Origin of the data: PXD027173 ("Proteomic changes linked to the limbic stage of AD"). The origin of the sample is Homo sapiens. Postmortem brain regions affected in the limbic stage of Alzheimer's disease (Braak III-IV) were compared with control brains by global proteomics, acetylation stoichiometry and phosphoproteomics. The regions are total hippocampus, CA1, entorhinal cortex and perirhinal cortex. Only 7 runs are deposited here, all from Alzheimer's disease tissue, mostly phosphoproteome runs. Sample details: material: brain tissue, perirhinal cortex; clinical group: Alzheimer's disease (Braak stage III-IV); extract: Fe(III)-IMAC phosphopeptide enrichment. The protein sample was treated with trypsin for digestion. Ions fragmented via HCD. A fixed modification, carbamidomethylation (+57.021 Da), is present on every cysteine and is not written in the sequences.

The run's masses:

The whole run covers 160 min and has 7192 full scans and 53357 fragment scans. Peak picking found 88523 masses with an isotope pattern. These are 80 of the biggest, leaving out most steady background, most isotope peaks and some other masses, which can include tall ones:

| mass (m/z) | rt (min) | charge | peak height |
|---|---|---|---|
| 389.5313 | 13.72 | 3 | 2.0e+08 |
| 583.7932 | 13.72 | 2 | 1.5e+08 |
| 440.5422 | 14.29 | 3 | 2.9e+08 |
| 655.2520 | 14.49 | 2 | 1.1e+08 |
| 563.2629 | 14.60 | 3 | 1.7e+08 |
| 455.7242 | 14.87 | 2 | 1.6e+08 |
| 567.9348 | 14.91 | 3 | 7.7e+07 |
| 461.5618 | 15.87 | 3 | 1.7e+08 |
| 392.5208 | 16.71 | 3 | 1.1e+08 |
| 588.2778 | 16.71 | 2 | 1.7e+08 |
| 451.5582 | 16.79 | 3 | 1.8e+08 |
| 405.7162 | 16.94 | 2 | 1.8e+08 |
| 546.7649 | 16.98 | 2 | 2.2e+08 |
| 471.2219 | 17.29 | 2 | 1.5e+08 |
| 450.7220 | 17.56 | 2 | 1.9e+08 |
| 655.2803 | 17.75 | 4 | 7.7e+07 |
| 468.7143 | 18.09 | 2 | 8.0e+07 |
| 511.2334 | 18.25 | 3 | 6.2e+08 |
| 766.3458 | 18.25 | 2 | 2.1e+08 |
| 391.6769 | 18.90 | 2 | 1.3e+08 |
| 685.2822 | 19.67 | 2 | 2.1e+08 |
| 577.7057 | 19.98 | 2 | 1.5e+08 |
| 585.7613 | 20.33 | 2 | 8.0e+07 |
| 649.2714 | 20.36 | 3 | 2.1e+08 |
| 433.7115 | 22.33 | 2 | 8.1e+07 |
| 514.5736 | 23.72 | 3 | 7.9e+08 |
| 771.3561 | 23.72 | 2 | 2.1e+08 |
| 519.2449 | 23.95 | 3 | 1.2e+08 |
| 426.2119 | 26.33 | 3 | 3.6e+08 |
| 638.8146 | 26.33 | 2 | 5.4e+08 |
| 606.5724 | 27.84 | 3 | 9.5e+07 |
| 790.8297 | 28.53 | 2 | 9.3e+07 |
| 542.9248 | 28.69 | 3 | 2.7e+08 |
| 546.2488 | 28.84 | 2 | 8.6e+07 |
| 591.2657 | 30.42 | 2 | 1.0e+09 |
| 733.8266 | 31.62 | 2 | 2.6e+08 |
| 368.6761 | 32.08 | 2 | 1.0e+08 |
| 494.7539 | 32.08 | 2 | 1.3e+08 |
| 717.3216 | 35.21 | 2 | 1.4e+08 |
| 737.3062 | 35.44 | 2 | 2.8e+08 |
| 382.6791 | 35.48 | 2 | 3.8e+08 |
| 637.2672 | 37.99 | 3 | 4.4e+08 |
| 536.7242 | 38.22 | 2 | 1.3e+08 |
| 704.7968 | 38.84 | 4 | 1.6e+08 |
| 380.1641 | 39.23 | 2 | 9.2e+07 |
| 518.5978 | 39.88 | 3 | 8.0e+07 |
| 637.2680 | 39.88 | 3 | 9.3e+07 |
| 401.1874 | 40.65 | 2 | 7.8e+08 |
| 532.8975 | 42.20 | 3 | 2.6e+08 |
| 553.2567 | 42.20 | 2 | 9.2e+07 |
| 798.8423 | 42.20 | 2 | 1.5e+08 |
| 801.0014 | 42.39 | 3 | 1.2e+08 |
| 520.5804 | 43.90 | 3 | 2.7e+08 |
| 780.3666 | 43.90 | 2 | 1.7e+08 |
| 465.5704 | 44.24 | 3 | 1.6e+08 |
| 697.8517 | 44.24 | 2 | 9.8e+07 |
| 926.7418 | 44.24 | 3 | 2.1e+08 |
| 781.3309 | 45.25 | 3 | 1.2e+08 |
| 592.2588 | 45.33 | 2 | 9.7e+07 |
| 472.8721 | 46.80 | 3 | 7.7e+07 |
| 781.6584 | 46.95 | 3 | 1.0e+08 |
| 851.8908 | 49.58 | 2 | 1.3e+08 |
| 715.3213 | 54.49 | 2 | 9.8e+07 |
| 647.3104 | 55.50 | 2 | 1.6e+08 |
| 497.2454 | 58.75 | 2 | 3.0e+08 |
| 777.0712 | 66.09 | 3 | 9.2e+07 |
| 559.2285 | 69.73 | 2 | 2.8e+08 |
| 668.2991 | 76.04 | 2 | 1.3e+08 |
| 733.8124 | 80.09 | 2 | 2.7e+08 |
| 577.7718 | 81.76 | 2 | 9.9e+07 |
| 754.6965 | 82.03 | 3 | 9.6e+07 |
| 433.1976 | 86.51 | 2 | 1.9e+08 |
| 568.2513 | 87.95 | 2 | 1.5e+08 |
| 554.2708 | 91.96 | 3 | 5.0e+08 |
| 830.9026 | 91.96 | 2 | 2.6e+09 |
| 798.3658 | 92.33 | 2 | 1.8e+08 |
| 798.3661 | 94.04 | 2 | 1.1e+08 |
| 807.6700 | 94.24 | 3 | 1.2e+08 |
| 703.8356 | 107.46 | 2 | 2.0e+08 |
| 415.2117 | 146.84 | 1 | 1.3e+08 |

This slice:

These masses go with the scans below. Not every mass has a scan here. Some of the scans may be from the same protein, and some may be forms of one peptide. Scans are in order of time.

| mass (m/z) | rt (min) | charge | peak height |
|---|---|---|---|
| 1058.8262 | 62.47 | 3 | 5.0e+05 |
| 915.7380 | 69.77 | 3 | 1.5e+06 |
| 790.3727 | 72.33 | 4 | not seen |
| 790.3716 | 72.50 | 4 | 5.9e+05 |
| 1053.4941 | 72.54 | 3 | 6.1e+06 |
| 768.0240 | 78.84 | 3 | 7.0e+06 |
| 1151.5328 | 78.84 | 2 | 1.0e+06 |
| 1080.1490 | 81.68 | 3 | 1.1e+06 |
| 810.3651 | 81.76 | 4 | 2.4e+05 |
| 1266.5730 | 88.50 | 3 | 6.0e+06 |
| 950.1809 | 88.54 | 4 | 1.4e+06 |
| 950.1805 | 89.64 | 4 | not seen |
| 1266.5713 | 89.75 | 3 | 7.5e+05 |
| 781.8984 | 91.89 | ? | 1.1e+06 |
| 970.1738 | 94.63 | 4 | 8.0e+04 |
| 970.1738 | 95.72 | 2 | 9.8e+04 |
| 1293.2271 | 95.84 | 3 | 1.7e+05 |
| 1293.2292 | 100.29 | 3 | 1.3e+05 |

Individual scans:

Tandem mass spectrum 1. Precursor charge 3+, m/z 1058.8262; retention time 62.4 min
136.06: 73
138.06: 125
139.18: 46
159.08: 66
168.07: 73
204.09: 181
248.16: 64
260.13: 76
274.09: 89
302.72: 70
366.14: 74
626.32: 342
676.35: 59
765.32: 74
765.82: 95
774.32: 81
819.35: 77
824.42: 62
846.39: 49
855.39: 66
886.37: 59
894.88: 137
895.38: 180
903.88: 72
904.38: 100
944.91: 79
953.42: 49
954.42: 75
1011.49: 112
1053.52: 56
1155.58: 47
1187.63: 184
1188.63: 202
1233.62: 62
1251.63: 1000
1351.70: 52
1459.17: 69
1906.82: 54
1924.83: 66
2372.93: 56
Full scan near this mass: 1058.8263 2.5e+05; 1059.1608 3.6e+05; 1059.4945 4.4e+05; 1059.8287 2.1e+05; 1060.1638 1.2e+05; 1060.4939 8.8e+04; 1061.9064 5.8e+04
Assignments: 159.08: b2; 248.16: y2; 260.13: b3; 626.32: y12++; 824.42: y8; 903.88: b18-H2O++; 904.38: b18-NH3++; 953.42: b19-H2O++; 1011.49: b11-H3PO4; 1053.52: y10; 1187.63: y12-CH4SO; 1188.63: y12-CH4SO iso1; 1233.62: y12-H2O; 1251.63: y12; 1906.82: b19-NH3
Plausible peptides:
- SATPATDGRAT[Phospho]PATEESTVPTTQSSAM[Oxidation]LATK, probability 0.35
- SATPATDGRATPATEES[Phospho]TVPTTQSSAM[Oxidation]LATK, probability 0.10
- SATPAT[Phospho]DGRATPATEESTVPTTQSSAM[Oxidation]LATK, probability 0.05

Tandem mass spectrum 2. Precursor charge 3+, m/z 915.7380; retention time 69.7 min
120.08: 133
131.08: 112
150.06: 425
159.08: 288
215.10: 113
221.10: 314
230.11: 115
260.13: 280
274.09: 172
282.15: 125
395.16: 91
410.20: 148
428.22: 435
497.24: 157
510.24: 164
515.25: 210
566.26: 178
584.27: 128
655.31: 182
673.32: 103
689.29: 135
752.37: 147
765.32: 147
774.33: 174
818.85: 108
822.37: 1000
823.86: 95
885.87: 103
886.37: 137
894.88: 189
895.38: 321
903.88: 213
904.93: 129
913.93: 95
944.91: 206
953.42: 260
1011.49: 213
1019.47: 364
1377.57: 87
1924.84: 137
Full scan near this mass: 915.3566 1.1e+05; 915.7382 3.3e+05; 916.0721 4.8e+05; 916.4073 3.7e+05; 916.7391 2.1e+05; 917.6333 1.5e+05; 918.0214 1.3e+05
Assignments: 131.08: a2; 150.06: y1; 159.08: b2; 221.10: y2; 230.11: internal TQ; 260.13: b3; 395.16: y4; 410.20: b5-H2O; 428.22: b5; 515.25: internal PTTQS; 818.85: b16++; 822.37: y8; 903.88: b18-H2O++; 953.42: b19-H2O++; 1011.49: b11-H3PO4
Plausible peptides:
- SATPATDGRAT[Phospho]PATEESTVPTTQSSAM, probability 0.70
- SATPATDGRATPAT[Phospho]EESTVPTTQSSAM, probability 0.10

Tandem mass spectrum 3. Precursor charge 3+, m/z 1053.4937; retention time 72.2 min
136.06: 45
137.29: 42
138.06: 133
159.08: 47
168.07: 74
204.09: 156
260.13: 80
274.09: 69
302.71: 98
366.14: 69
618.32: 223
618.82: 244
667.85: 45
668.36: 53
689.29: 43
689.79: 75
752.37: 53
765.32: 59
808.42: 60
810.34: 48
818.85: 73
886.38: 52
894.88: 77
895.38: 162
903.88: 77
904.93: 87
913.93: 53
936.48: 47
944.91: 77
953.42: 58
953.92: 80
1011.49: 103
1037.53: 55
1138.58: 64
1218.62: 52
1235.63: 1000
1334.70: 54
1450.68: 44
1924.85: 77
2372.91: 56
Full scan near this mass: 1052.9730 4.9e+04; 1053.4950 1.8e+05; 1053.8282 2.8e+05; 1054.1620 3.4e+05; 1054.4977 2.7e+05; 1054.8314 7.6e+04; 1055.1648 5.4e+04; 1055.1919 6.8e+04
Assignments: 159.08: b2; 260.13: b3; 618.32: y12++; 618.82: y12++ iso1; 667.85: y13++; 668.36: y13++ iso1; 808.42: y8; 810.34: b16-NH3++; 818.85: b16++; 903.88: b18-H2O++; 936.48: y9; 953.42: b19-H2O++; 953.92: b19-H2O++ iso1; 1011.49: b11-H3PO4; 1037.53: y10; 1138.58: y11; 1235.63: y12; 1334.70: y13
Plausible peptides:
- SATPATDGRAT[Phospho]PATEESTVPTTQSSAMLATK, probability 0.60
- SATPAT[Phospho]DGRATPATEESTVPTTQSSAMLATK, probability 0.15
- SATPATDGRATPAT[Phospho]EESTVPTTQSSAMLATK, probability 0.05

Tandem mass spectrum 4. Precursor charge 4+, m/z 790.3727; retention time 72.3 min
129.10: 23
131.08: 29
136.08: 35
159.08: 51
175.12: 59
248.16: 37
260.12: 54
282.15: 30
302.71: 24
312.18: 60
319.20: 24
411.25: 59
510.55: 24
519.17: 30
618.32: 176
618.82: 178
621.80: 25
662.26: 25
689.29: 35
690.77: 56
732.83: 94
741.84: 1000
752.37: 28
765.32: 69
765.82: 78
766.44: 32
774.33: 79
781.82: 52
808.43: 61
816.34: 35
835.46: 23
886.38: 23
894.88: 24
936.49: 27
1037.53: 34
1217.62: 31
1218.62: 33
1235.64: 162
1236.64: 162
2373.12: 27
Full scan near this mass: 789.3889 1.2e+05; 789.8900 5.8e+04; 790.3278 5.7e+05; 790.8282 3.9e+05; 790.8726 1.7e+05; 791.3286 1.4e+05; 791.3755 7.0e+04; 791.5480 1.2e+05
Assignments: 129.10: y1-H2O; 131.08: a2; 159.08: b2; 248.16: y2; 260.12: b3; 319.20: y3; 618.32: y12++; 618.82: y12++ iso1; 808.43: y8; 936.49: y9; 1037.53: y10; 1217.62: y12-H2O; 1218.62: y12-H2O iso1; 1235.64: y12; 1236.64: y12 iso1
Plausible peptides:
- SATPATDGRAT[Phospho]PATEESTVPTTQSSAMLATK, probability 0.50
- SATPATDGRATPATEES[Phospho]TVPTTQSSAMLATK, probability 0.20
- SATPAT[Phospho]DGRATPATEESTVPTTQSSAMLATK, probability 0.05
- SATPATDGRATPAT[Phospho]EESTVPTTQSSAMLATK, probability 0.05

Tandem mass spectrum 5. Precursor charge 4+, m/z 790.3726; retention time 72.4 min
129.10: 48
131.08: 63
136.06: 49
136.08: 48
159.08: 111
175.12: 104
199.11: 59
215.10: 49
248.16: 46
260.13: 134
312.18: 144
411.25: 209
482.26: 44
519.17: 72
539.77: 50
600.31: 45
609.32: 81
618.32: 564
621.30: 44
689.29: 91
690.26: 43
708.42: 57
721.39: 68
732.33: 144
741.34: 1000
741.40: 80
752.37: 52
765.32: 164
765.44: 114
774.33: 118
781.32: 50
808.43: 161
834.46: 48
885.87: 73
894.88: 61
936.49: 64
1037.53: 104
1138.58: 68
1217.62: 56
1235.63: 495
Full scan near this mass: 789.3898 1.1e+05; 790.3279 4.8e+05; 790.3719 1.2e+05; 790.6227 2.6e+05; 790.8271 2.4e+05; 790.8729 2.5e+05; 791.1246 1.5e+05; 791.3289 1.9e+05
Assignments: 129.10: y1-H2O; 131.08: a2; 159.08: b2; 248.16: y2; 260.13: b3; 609.32: y12-H2O++; 618.32: y12++; 721.39: y7; 808.43: y8; 936.49: y9; 1037.53: y10; 1138.58: y11; 1217.62: y12-H2O; 1235.63: y12
Plausible peptides:
- SATPATDGRAT[Phospho]PATEESTVPTTQSSAMLATK, probability 0.65
- SATPAT[Phospho]DGRATPATEESTVPTTQSSAMLATK, probability 0.10
- SATPATDGRATPATEES[Phospho]TVPTTQSSAMLATK, probability 0.05

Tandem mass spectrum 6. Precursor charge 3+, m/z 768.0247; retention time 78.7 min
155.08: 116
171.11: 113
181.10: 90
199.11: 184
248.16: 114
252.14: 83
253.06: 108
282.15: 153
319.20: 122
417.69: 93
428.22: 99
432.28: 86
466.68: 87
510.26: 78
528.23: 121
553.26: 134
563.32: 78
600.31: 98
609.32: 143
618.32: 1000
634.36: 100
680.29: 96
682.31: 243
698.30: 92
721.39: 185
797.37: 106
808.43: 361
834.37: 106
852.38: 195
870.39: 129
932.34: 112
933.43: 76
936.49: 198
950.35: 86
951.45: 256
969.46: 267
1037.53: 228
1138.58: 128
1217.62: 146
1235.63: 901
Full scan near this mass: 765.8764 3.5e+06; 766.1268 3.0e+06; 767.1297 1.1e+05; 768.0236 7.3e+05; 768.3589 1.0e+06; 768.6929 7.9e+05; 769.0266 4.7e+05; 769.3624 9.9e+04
Assignments: 155.08: b2-H3PO4; 171.11: internal PT-CO; 181.10: internal PT-H2O; 199.11: internal PT; 248.16: y2; 252.14: b3-H3PO4; 253.06: b2; 319.20: y3; 428.22: internal PTTQ; 432.28: y4; 510.26: y10-H2O++; 528.23: internal PATEE; 553.26: b6-H3PO4; 563.32: y5; 609.32: y12-H2O++; 618.32: y12++; 634.36: y6; 682.31: b7-H3PO4; 721.39: y7; 808.43: y8; 870.39: b9-H3PO4; 936.49: y9; 950.35: b9-H2O; 969.46: b10-H3PO4; 1037.53: y10; 1138.58: y11; 1217.62: y12-H2O; 1235.63: y12
Plausible peptides:
- AT[Phospho]PATEESTVPTTQSSAMLATK, probability 0.90

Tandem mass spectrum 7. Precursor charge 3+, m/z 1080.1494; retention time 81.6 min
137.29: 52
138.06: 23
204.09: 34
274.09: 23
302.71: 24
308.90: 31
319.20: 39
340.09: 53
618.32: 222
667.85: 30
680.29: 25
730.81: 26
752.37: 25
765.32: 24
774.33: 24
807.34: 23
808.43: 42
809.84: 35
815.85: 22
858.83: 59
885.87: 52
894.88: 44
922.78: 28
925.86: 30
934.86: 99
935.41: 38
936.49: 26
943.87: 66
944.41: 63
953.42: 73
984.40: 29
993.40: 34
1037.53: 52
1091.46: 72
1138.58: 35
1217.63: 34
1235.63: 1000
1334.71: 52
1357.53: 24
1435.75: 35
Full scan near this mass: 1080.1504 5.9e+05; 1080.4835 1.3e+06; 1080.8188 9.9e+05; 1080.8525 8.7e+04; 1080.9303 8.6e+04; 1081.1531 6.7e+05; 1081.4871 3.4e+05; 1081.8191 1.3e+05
Assignments: 319.20: y3; 340.09: b3; 618.32: y12++; 667.85: y13++; 808.43: y8; 809.84: b16-H3PO4++; 858.83: b16++; 936.49: y9; 943.87: b18-H2O++; 953.42: b19-H3PO4++; 993.40: b19-H2O++; 1037.53: y10; 1091.46: b11-H3PO4; 1138.58: y11; 1217.63: y12-H2O; 1235.63: y12; 1334.71: y13; 1357.53: b13; 1435.75: y14
Plausible peptides:
- SAT[Phospho]PATDGRAT[Phospho]PATEESTVPTTQSSAMLATK, probability 0.35
- S[Phospho]ATPATDGRAT[Phospho]PATEESTVPTTQSSAMLATK, probability 0.35
- S[Phospho]ATPAT[Phospho]DGRATPATEESTVPTTQSSAMLATK, probability 0.05
- SAT[Phospho]PAT[Phospho]DGRATPATEESTVPTTQSSAMLATK, probability 0.05

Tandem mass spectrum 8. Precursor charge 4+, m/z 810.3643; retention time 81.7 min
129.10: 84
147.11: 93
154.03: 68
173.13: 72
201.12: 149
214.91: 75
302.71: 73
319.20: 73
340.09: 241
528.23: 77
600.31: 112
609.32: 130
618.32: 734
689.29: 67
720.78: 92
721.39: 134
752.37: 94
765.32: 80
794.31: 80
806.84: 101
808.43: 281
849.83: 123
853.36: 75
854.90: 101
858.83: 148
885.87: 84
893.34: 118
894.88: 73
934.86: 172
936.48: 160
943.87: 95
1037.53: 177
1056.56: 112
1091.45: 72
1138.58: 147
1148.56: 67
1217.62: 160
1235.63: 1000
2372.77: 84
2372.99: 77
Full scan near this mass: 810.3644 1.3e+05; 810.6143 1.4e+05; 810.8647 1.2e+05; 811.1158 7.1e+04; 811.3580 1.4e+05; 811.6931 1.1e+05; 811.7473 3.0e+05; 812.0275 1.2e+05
Assignments: 129.10: y1-H2O; 147.11: y1; 173.13: internal TV-CO; 201.12: internal TV; 319.20: y3; 340.09: b3; 528.23: internal PATEE; 609.32: y12-H2O++; 618.32: y12++; 720.78: b14-H2O++; 721.39: y7; 794.31: b15++; 808.43: y8; 849.83: b16-H2O++; 853.36: b17-H3PO4++; 858.83: b16++; 893.34: b17-H2O++; 936.48: y9; 943.87: b18-H2O++; 1037.53: y10; 1091.45: b11-H3PO4; 1138.58: y11; 1217.62: y12-H2O; 1235.63: y12
Plausible peptides:
- SAT[Phospho]PATDGRAT[Phospho]PATEESTVPTTQSSAMLATK, probability 0.40
- S[Phospho]ATPATDGRAT[Phospho]PATEESTVPTTQSSAMLATK, probability 0.30
- SAT[Phospho]PAT[Phospho]DGRATPATEESTVPTTQSSAMLATK, probability 0.05
- S[Phospho]ATPAT[Phospho]DGRATPATEESTVPTTQSSAMLATK, probability 0.05

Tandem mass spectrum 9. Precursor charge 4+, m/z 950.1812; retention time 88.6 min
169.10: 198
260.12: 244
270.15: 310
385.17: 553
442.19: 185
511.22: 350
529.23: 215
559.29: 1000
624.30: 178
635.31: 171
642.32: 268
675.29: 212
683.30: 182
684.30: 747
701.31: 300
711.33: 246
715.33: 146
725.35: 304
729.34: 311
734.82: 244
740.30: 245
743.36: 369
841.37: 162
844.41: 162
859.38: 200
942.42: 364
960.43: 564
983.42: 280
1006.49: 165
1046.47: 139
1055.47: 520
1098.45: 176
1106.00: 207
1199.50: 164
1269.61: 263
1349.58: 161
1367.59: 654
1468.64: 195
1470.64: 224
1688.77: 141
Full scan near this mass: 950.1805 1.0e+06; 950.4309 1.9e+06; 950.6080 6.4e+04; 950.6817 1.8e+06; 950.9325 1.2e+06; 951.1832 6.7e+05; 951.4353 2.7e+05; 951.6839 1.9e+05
Assignments: 169.10: internal PA; 260.12: b3; 270.15: internal ATP; 385.17: internal PATD; 442.19: internal PATDG; 529.23: internal PATDGS; 559.29: y5; 635.31: y13-H3PO4++; 642.32: y6-H3PO4; 675.29: y13-H2O++; 683.30: b8-H2O; 684.30: y13++; 701.31: b8; 734.82: y14++; 740.30: y6; 841.37: b10-H2O; 859.38: b10; 942.42: b11-H2O; 960.43: b11; 983.42: y9; 1006.49: y21-H3PO4++; 1046.47: y21-H2O++; 1055.47: y21++; 1098.45: y10; 1106.00: y22++; 1199.50: y11; 1269.61: y13-H3PO4; 1349.58: y13-H2O; 1367.59: y13; 1468.64: y14; 1470.64: b17-H2O; 1688.77: b19
Plausible peptides:
- SATPATDGSATPATDGSVTPATDGSITPATDGSVT[Phospho]PATDR, probability 0.90

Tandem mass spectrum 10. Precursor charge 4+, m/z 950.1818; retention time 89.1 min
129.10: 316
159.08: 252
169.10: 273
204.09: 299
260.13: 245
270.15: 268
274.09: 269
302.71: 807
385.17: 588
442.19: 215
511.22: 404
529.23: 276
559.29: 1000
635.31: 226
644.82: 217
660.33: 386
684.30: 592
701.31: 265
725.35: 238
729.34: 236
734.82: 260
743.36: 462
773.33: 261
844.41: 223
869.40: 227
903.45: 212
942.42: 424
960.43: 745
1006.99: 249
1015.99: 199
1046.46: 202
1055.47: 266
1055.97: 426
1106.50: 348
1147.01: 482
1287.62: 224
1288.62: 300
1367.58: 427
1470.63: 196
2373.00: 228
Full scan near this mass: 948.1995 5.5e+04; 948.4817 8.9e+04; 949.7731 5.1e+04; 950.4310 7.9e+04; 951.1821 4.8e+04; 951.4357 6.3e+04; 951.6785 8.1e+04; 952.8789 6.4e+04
Same precursor as scan 9. A modification may sit on another residue here, which would move the fragments between the two sites. Recurring here: that scan's b3, b8, b11, y5, y13, y13++, y14++ and y21++.
Assignments: 159.08: b2; 169.10: internal PA; 260.13: b3; 270.15: internal ATP; 385.17: internal PATD; 442.19: internal PATDG; 529.23: internal PATDGS; 559.29: y5; 635.31: y13-H3PO4++; 660.33: y6; 684.30: y13++; 701.31: b8; 734.82: y14++; 903.45: y9; 942.42: b11-H2O; 960.43: b11; 1046.46: y21-H2O++; 1055.47: y21++; 1055.97: y21++ iso1; 1147.01: y23-NH3++; 1367.58: y13; 1470.63: b17-H2O
Plausible peptides:
- SATPATDGSATPATDGSVTPATDGSITPAT[Phospho]DGSVTPATDR, probability 0.85

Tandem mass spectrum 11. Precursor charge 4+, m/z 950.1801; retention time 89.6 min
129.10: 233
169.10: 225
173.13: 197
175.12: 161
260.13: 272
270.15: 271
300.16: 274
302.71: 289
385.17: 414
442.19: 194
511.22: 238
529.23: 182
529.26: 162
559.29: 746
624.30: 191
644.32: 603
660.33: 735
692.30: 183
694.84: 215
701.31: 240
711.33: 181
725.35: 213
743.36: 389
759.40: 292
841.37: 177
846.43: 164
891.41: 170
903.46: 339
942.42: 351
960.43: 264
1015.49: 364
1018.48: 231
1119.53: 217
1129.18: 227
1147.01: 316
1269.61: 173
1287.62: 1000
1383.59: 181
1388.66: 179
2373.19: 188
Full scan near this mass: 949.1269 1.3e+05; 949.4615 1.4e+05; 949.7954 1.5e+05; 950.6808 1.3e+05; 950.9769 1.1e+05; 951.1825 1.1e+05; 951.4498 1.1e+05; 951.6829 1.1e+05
Assignments: 169.10: internal PA; 175.12: y1; 260.13: b3; 270.15: internal ATP; 385.17: internal PATD; 442.19: internal PATDG; 529.23: internal PATDGS; 529.26: b6; 559.29: y5; 644.32: y13++; 660.33: y6; 694.84: y14++; 701.31: b8; 759.40: y7; 841.37: b10-H2O; 846.43: y8; 903.46: y9; 942.42: b11-H2O; 960.43: b11; 1015.49: y21++; 1018.48: y10; 1119.53: y11; 1269.61: y13-H2O; 1287.62: y13; 1388.66: y14
Plausible peptides:
- SATPATDGSATPAT[Phospho]DGSVTPATDGSITPATDGSVTPATDR, probability 0.30
- SATPATDGSATPATDGSVT[Phospho]PATDGSITPATDGSVTPATDR, probability 0.25
- SATPATDGSATPATDGS[Phospho]VTPATDGSITPATDGSVTPATDR, probability 0.25

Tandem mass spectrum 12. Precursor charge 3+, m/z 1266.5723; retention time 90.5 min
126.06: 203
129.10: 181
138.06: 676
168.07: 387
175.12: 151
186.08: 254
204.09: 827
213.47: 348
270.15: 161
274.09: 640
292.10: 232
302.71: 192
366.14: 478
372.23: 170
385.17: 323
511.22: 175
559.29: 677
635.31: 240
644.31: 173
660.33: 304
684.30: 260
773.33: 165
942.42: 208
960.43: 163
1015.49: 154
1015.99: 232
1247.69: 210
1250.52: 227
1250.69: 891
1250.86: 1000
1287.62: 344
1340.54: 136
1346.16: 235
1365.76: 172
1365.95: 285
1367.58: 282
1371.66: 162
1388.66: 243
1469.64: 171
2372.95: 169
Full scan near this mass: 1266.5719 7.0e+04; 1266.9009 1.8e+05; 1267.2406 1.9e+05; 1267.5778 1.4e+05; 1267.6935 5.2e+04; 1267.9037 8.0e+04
Assignments: 175.12: y1; 270.15: internal ATP; 385.17: internal PATD; 559.29: y5; 635.31: y13-H2O++; 644.31: y13++; 660.33: y6; 942.42: b11-H2O; 960.43: b11; 1015.49: y21++; 1015.99: y21++ iso1; 1287.62: y13; 1388.66: y14
Plausible peptides:
- SATPATDGSATPATDGSVT[Phospho]PATDGSITPATDGSVTPATDR, probability 0.25
- SATPATDGSATPATDGS[Phospho]VTPATDGSITPATDGSVTPATDR, probability 0.15
- SATPATDGSATPAT[Phospho]DGSVTPATDGSITPATDGSVTPATDR, probability 0.05

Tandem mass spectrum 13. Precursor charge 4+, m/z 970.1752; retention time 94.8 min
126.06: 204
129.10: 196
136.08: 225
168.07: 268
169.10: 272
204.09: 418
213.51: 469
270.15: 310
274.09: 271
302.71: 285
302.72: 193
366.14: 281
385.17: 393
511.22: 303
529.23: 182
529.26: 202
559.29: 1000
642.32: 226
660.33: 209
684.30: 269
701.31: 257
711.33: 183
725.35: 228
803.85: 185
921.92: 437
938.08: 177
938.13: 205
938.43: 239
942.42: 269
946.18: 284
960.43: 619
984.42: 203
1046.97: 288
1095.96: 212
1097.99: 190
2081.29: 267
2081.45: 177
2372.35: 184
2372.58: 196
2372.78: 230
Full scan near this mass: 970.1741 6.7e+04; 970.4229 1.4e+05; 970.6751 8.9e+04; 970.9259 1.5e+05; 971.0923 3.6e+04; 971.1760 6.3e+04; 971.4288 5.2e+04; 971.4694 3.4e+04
Assignments: 270.15: internal ATP; 385.17: internal PATD; 529.23: internal PATDGS; 529.26: b6; 559.29: y5; 642.32: y6-H2O; 660.33: y6; 684.30: y13++; 701.31: b8; 942.42: b11-H2O; 960.43: b11; 1046.97: y21-NH3++
Plausible peptides:
- SATPATDGSATPATDGSVT[Phospho]PATDGSITPATDGS[Phospho]VTPATDR, probability 0.10
- SATPATDGSATPATDGSVTPATDGSIT[Phospho]PATDGS[Phospho]VTPATDR, probability 0.10
- SATPATDGSATPATDGSVT[Phospho]PATDGSITPATDGSVT[Phospho]PATDR, probability 0.05
- SATPATDGSATPATDGS[Phospho]VTPATDGSITPATDGS[Phospho]VTPATDR, probability 0.05

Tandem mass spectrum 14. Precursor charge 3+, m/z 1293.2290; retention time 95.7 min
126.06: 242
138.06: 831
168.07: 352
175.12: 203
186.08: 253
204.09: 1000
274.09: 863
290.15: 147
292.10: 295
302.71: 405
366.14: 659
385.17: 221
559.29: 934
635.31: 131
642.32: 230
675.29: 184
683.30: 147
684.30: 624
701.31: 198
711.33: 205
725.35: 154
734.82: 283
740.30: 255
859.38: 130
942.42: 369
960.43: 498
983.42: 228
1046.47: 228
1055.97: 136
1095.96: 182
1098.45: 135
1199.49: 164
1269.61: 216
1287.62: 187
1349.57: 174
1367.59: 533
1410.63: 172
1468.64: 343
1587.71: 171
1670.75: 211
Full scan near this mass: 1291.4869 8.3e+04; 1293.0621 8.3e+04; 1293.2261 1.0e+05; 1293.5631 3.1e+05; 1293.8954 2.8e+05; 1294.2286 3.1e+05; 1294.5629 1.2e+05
Assignments: 175.12: y1; 290.15: y2; 385.17: internal PATD; 559.29: y5; 635.31: y13-H3PO4++; 642.32: y6-H3PO4; 675.29: y13-H2O++; 683.30: b8-H2O; 684.30: y13++; 701.31: b8; 734.82: y14++; 740.30: y6; 859.38: b10; 942.42: b11-H2O; 960.43: b11; 983.42: y9; 1046.47: y21-H3PO4++; 1098.45: y10; 1199.49: y11; 1269.61: y13-H3PO4; 1349.57: y13-H2O; 1367.59: y13; 1410.63: y29-H3PO4++; 1468.64: y14; 1587.71: b18; 1670.75: b19-H2O
Plausible peptides:
- SATPATDGSATPATDGSVTPATDGS[Phospho]ITPATDGSVT[Phospho]PATDR, probability 0.45
- SATPATDGSATPATDGSVTPAT[Phospho]DGSITPATDGSVT[Phospho]PATDR, probability 0.30
- SATPATDGSATPATDGSVT[Phospho]PATDGSITPATDGSVT[Phospho]PATDR, probability 0.10

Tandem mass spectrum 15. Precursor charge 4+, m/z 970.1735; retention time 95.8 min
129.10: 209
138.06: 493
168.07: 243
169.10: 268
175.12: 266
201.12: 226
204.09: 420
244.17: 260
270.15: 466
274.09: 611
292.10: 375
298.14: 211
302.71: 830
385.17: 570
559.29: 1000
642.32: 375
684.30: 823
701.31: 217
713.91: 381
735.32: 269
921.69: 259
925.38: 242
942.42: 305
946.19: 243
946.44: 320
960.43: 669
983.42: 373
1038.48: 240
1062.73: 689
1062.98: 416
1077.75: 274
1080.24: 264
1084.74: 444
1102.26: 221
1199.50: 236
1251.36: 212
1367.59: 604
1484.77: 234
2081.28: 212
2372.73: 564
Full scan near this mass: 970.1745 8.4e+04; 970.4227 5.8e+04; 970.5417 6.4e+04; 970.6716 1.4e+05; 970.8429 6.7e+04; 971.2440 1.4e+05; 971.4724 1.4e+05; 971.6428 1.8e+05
Assignments: 175.12: y1; 270.15: internal ATP; 385.17: internal PATD; 559.29: y5; 642.32: y6-H3PO4; 684.30: y13++; 701.31: b8; 942.42: b11-H2O; 960.43: b11; 983.42: y9; 1199.50: y11; 1367.59: y13
Plausible peptides:
- SATPATDGSATPATDGSVT[Phospho]PATDGSITPATDGSVT[Phospho]PATDR, probability 0.20
- SATPATDGSATPATDGS[Phospho]VTPATDGSITPATDGSVT[Phospho]PATDR, probability 0.10
- SATPATDGSATPATDGSVTPATDGS[Phospho]ITPATDGSVT[Phospho]PATDR, probability 0.10
- SATPATDGSATPATDGSVTPATDGSIT[Phospho]PATDGSVT[Phospho]PATDR, probability 0.05

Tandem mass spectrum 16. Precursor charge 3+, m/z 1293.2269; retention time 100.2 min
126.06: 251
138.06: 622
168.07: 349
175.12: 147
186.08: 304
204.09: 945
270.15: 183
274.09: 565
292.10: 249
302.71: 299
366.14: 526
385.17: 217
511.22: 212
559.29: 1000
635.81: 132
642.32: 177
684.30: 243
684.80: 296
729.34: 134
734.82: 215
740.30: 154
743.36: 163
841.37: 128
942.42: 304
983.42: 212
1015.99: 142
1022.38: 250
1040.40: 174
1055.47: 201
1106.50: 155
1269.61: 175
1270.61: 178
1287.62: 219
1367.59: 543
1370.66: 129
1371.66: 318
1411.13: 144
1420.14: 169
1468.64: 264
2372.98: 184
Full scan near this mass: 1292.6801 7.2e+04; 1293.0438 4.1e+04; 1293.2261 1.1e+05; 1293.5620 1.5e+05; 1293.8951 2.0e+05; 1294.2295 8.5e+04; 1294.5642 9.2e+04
Assignments: 175.12: y1; 270.15: internal PAT; 385.17: internal PATD; 559.29: y5; 642.32: y6-H3PO4; 684.30: y13++; 684.80: y13++ iso1; 734.82: y14++; 740.30: y6; 841.37: b10-H3PO4; 942.42: b11-H3PO4; 983.42: y9; 1022.38: b11-H2O; 1040.40: b11; 1055.47: y21++; 1269.61: y13-H3PO4; 1270.61: y13-H3PO4 iso1; 1367.59: y13; 1370.66: y14-H3PO4; 1411.13: y29-NH3++; 1468.64: y14
Plausible peptides:
- SAT[Phospho]PATDGSATPATDGSVTPATDGSITPATDGSVT[Phospho]PATDR, probability 0.25
- S[Phospho]ATPATDGSATPATDGSVTPATDGSITPATDGSVT[Phospho]PATDR, probability 0.20
- SATPATDGS[Phospho]ATPATDGSVTPATDGSITPATDGSVT[Phospho]PATDR, probability 0.10
- SATPAT[Phospho]DGSATPATDGSVTPATDGSITPATDGSVT[Phospho]PATDR, probability 0.05

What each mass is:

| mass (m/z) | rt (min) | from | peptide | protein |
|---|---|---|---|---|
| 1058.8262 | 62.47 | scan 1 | SATPATDGRAT[Phospho]PATEESTVPTTQSSAM[Oxidation]LATK (only a guess) | CAMKV, if the peptide is right |
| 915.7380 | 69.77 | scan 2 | SATPATDGRAT[Phospho]PATEESTVPTTQSSAM (site uncertain) | CAMKV |
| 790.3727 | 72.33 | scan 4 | SATPATDGRAT[Phospho]PATEESTVPTTQSSAMLATK (site uncertain) | CAMKV |
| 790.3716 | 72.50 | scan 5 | SATPATDGRAT[Phospho]PATEESTVPTTQSSAMLATK (site uncertain) | CAMKV |
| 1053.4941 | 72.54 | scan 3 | SATPATDGRAT[Phospho]PATEESTVPTTQSSAMLATK (uncertain) | CAMKV, if the peptide is right |
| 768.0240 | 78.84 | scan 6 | AT[Phospho]PATEESTVPTTQSSAMLATK | CAMKV |
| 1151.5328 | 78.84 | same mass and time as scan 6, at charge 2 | AT[Phospho]PATEESTVPTTQSSAMLATK | CAMKV |
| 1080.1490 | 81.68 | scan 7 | SAT[Phospho]PATDGRAT[Phospho]PATEESTVPTTQSSAMLATK (site uncertain) | CAMKV |
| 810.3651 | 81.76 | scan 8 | SAT[Phospho]PATDGRAT[Phospho]PATEESTVPTTQSSAMLATK (site uncertain) | CAMKV |
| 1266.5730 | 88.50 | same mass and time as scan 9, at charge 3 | SATPATDGSATPATDGSVTPATDGSITPATDGSVT[Phospho]PATDR | CAMKV |
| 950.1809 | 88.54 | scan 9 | SATPATDGSATPATDGSVTPATDGSITPATDGSVT[Phospho]PATDR | CAMKV |
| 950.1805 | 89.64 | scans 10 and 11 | SATPATDGSATPATDGSVTPATDGSITPAT[Phospho]DGSVTPATDR | CAMKV |
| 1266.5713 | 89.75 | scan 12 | SATPATDGSATPATDGSVT[Phospho]PATDGSITPATDGSVTPATDR (only a guess) | CAMKV, if the peptide is right |
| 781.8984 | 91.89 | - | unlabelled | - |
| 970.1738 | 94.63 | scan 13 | SATPATDGSATPATDGSVT[Phospho]PATDGSITPATDGS[Phospho]VTPATDR (only a guess) | CAMKV, if the peptide is right |
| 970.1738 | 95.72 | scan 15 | SATPATDGSATPATDGSVT[Phospho]PATDGSITPATDGSVT[Phospho]PATDR (only a guess) | CAMKV, if the peptide is right |
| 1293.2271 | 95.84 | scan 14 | SATPATDGSATPATDGSVTPATDGS[Phospho]ITPATDGSVT[Phospho]PATDR (site uncertain) | CAMKV |
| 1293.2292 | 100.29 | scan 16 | SAT[Phospho]PATDGSATPATDGSVTPATDGSITPATDGSVT[Phospho]PATDR (only a guess) | CAMKV, if the peptide is right |

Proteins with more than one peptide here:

- Scans 2, 4, 5, 6, 7, 8, 9, 10 and 14: 4 peptides of CaM kinase-like vesicle-associated protein (CAMKV, Q8NCB2). These scans cover residues 385-455 of its 501 residues. Scans 1, 3, 11, 12, 13, 15 and 16 may belong here too.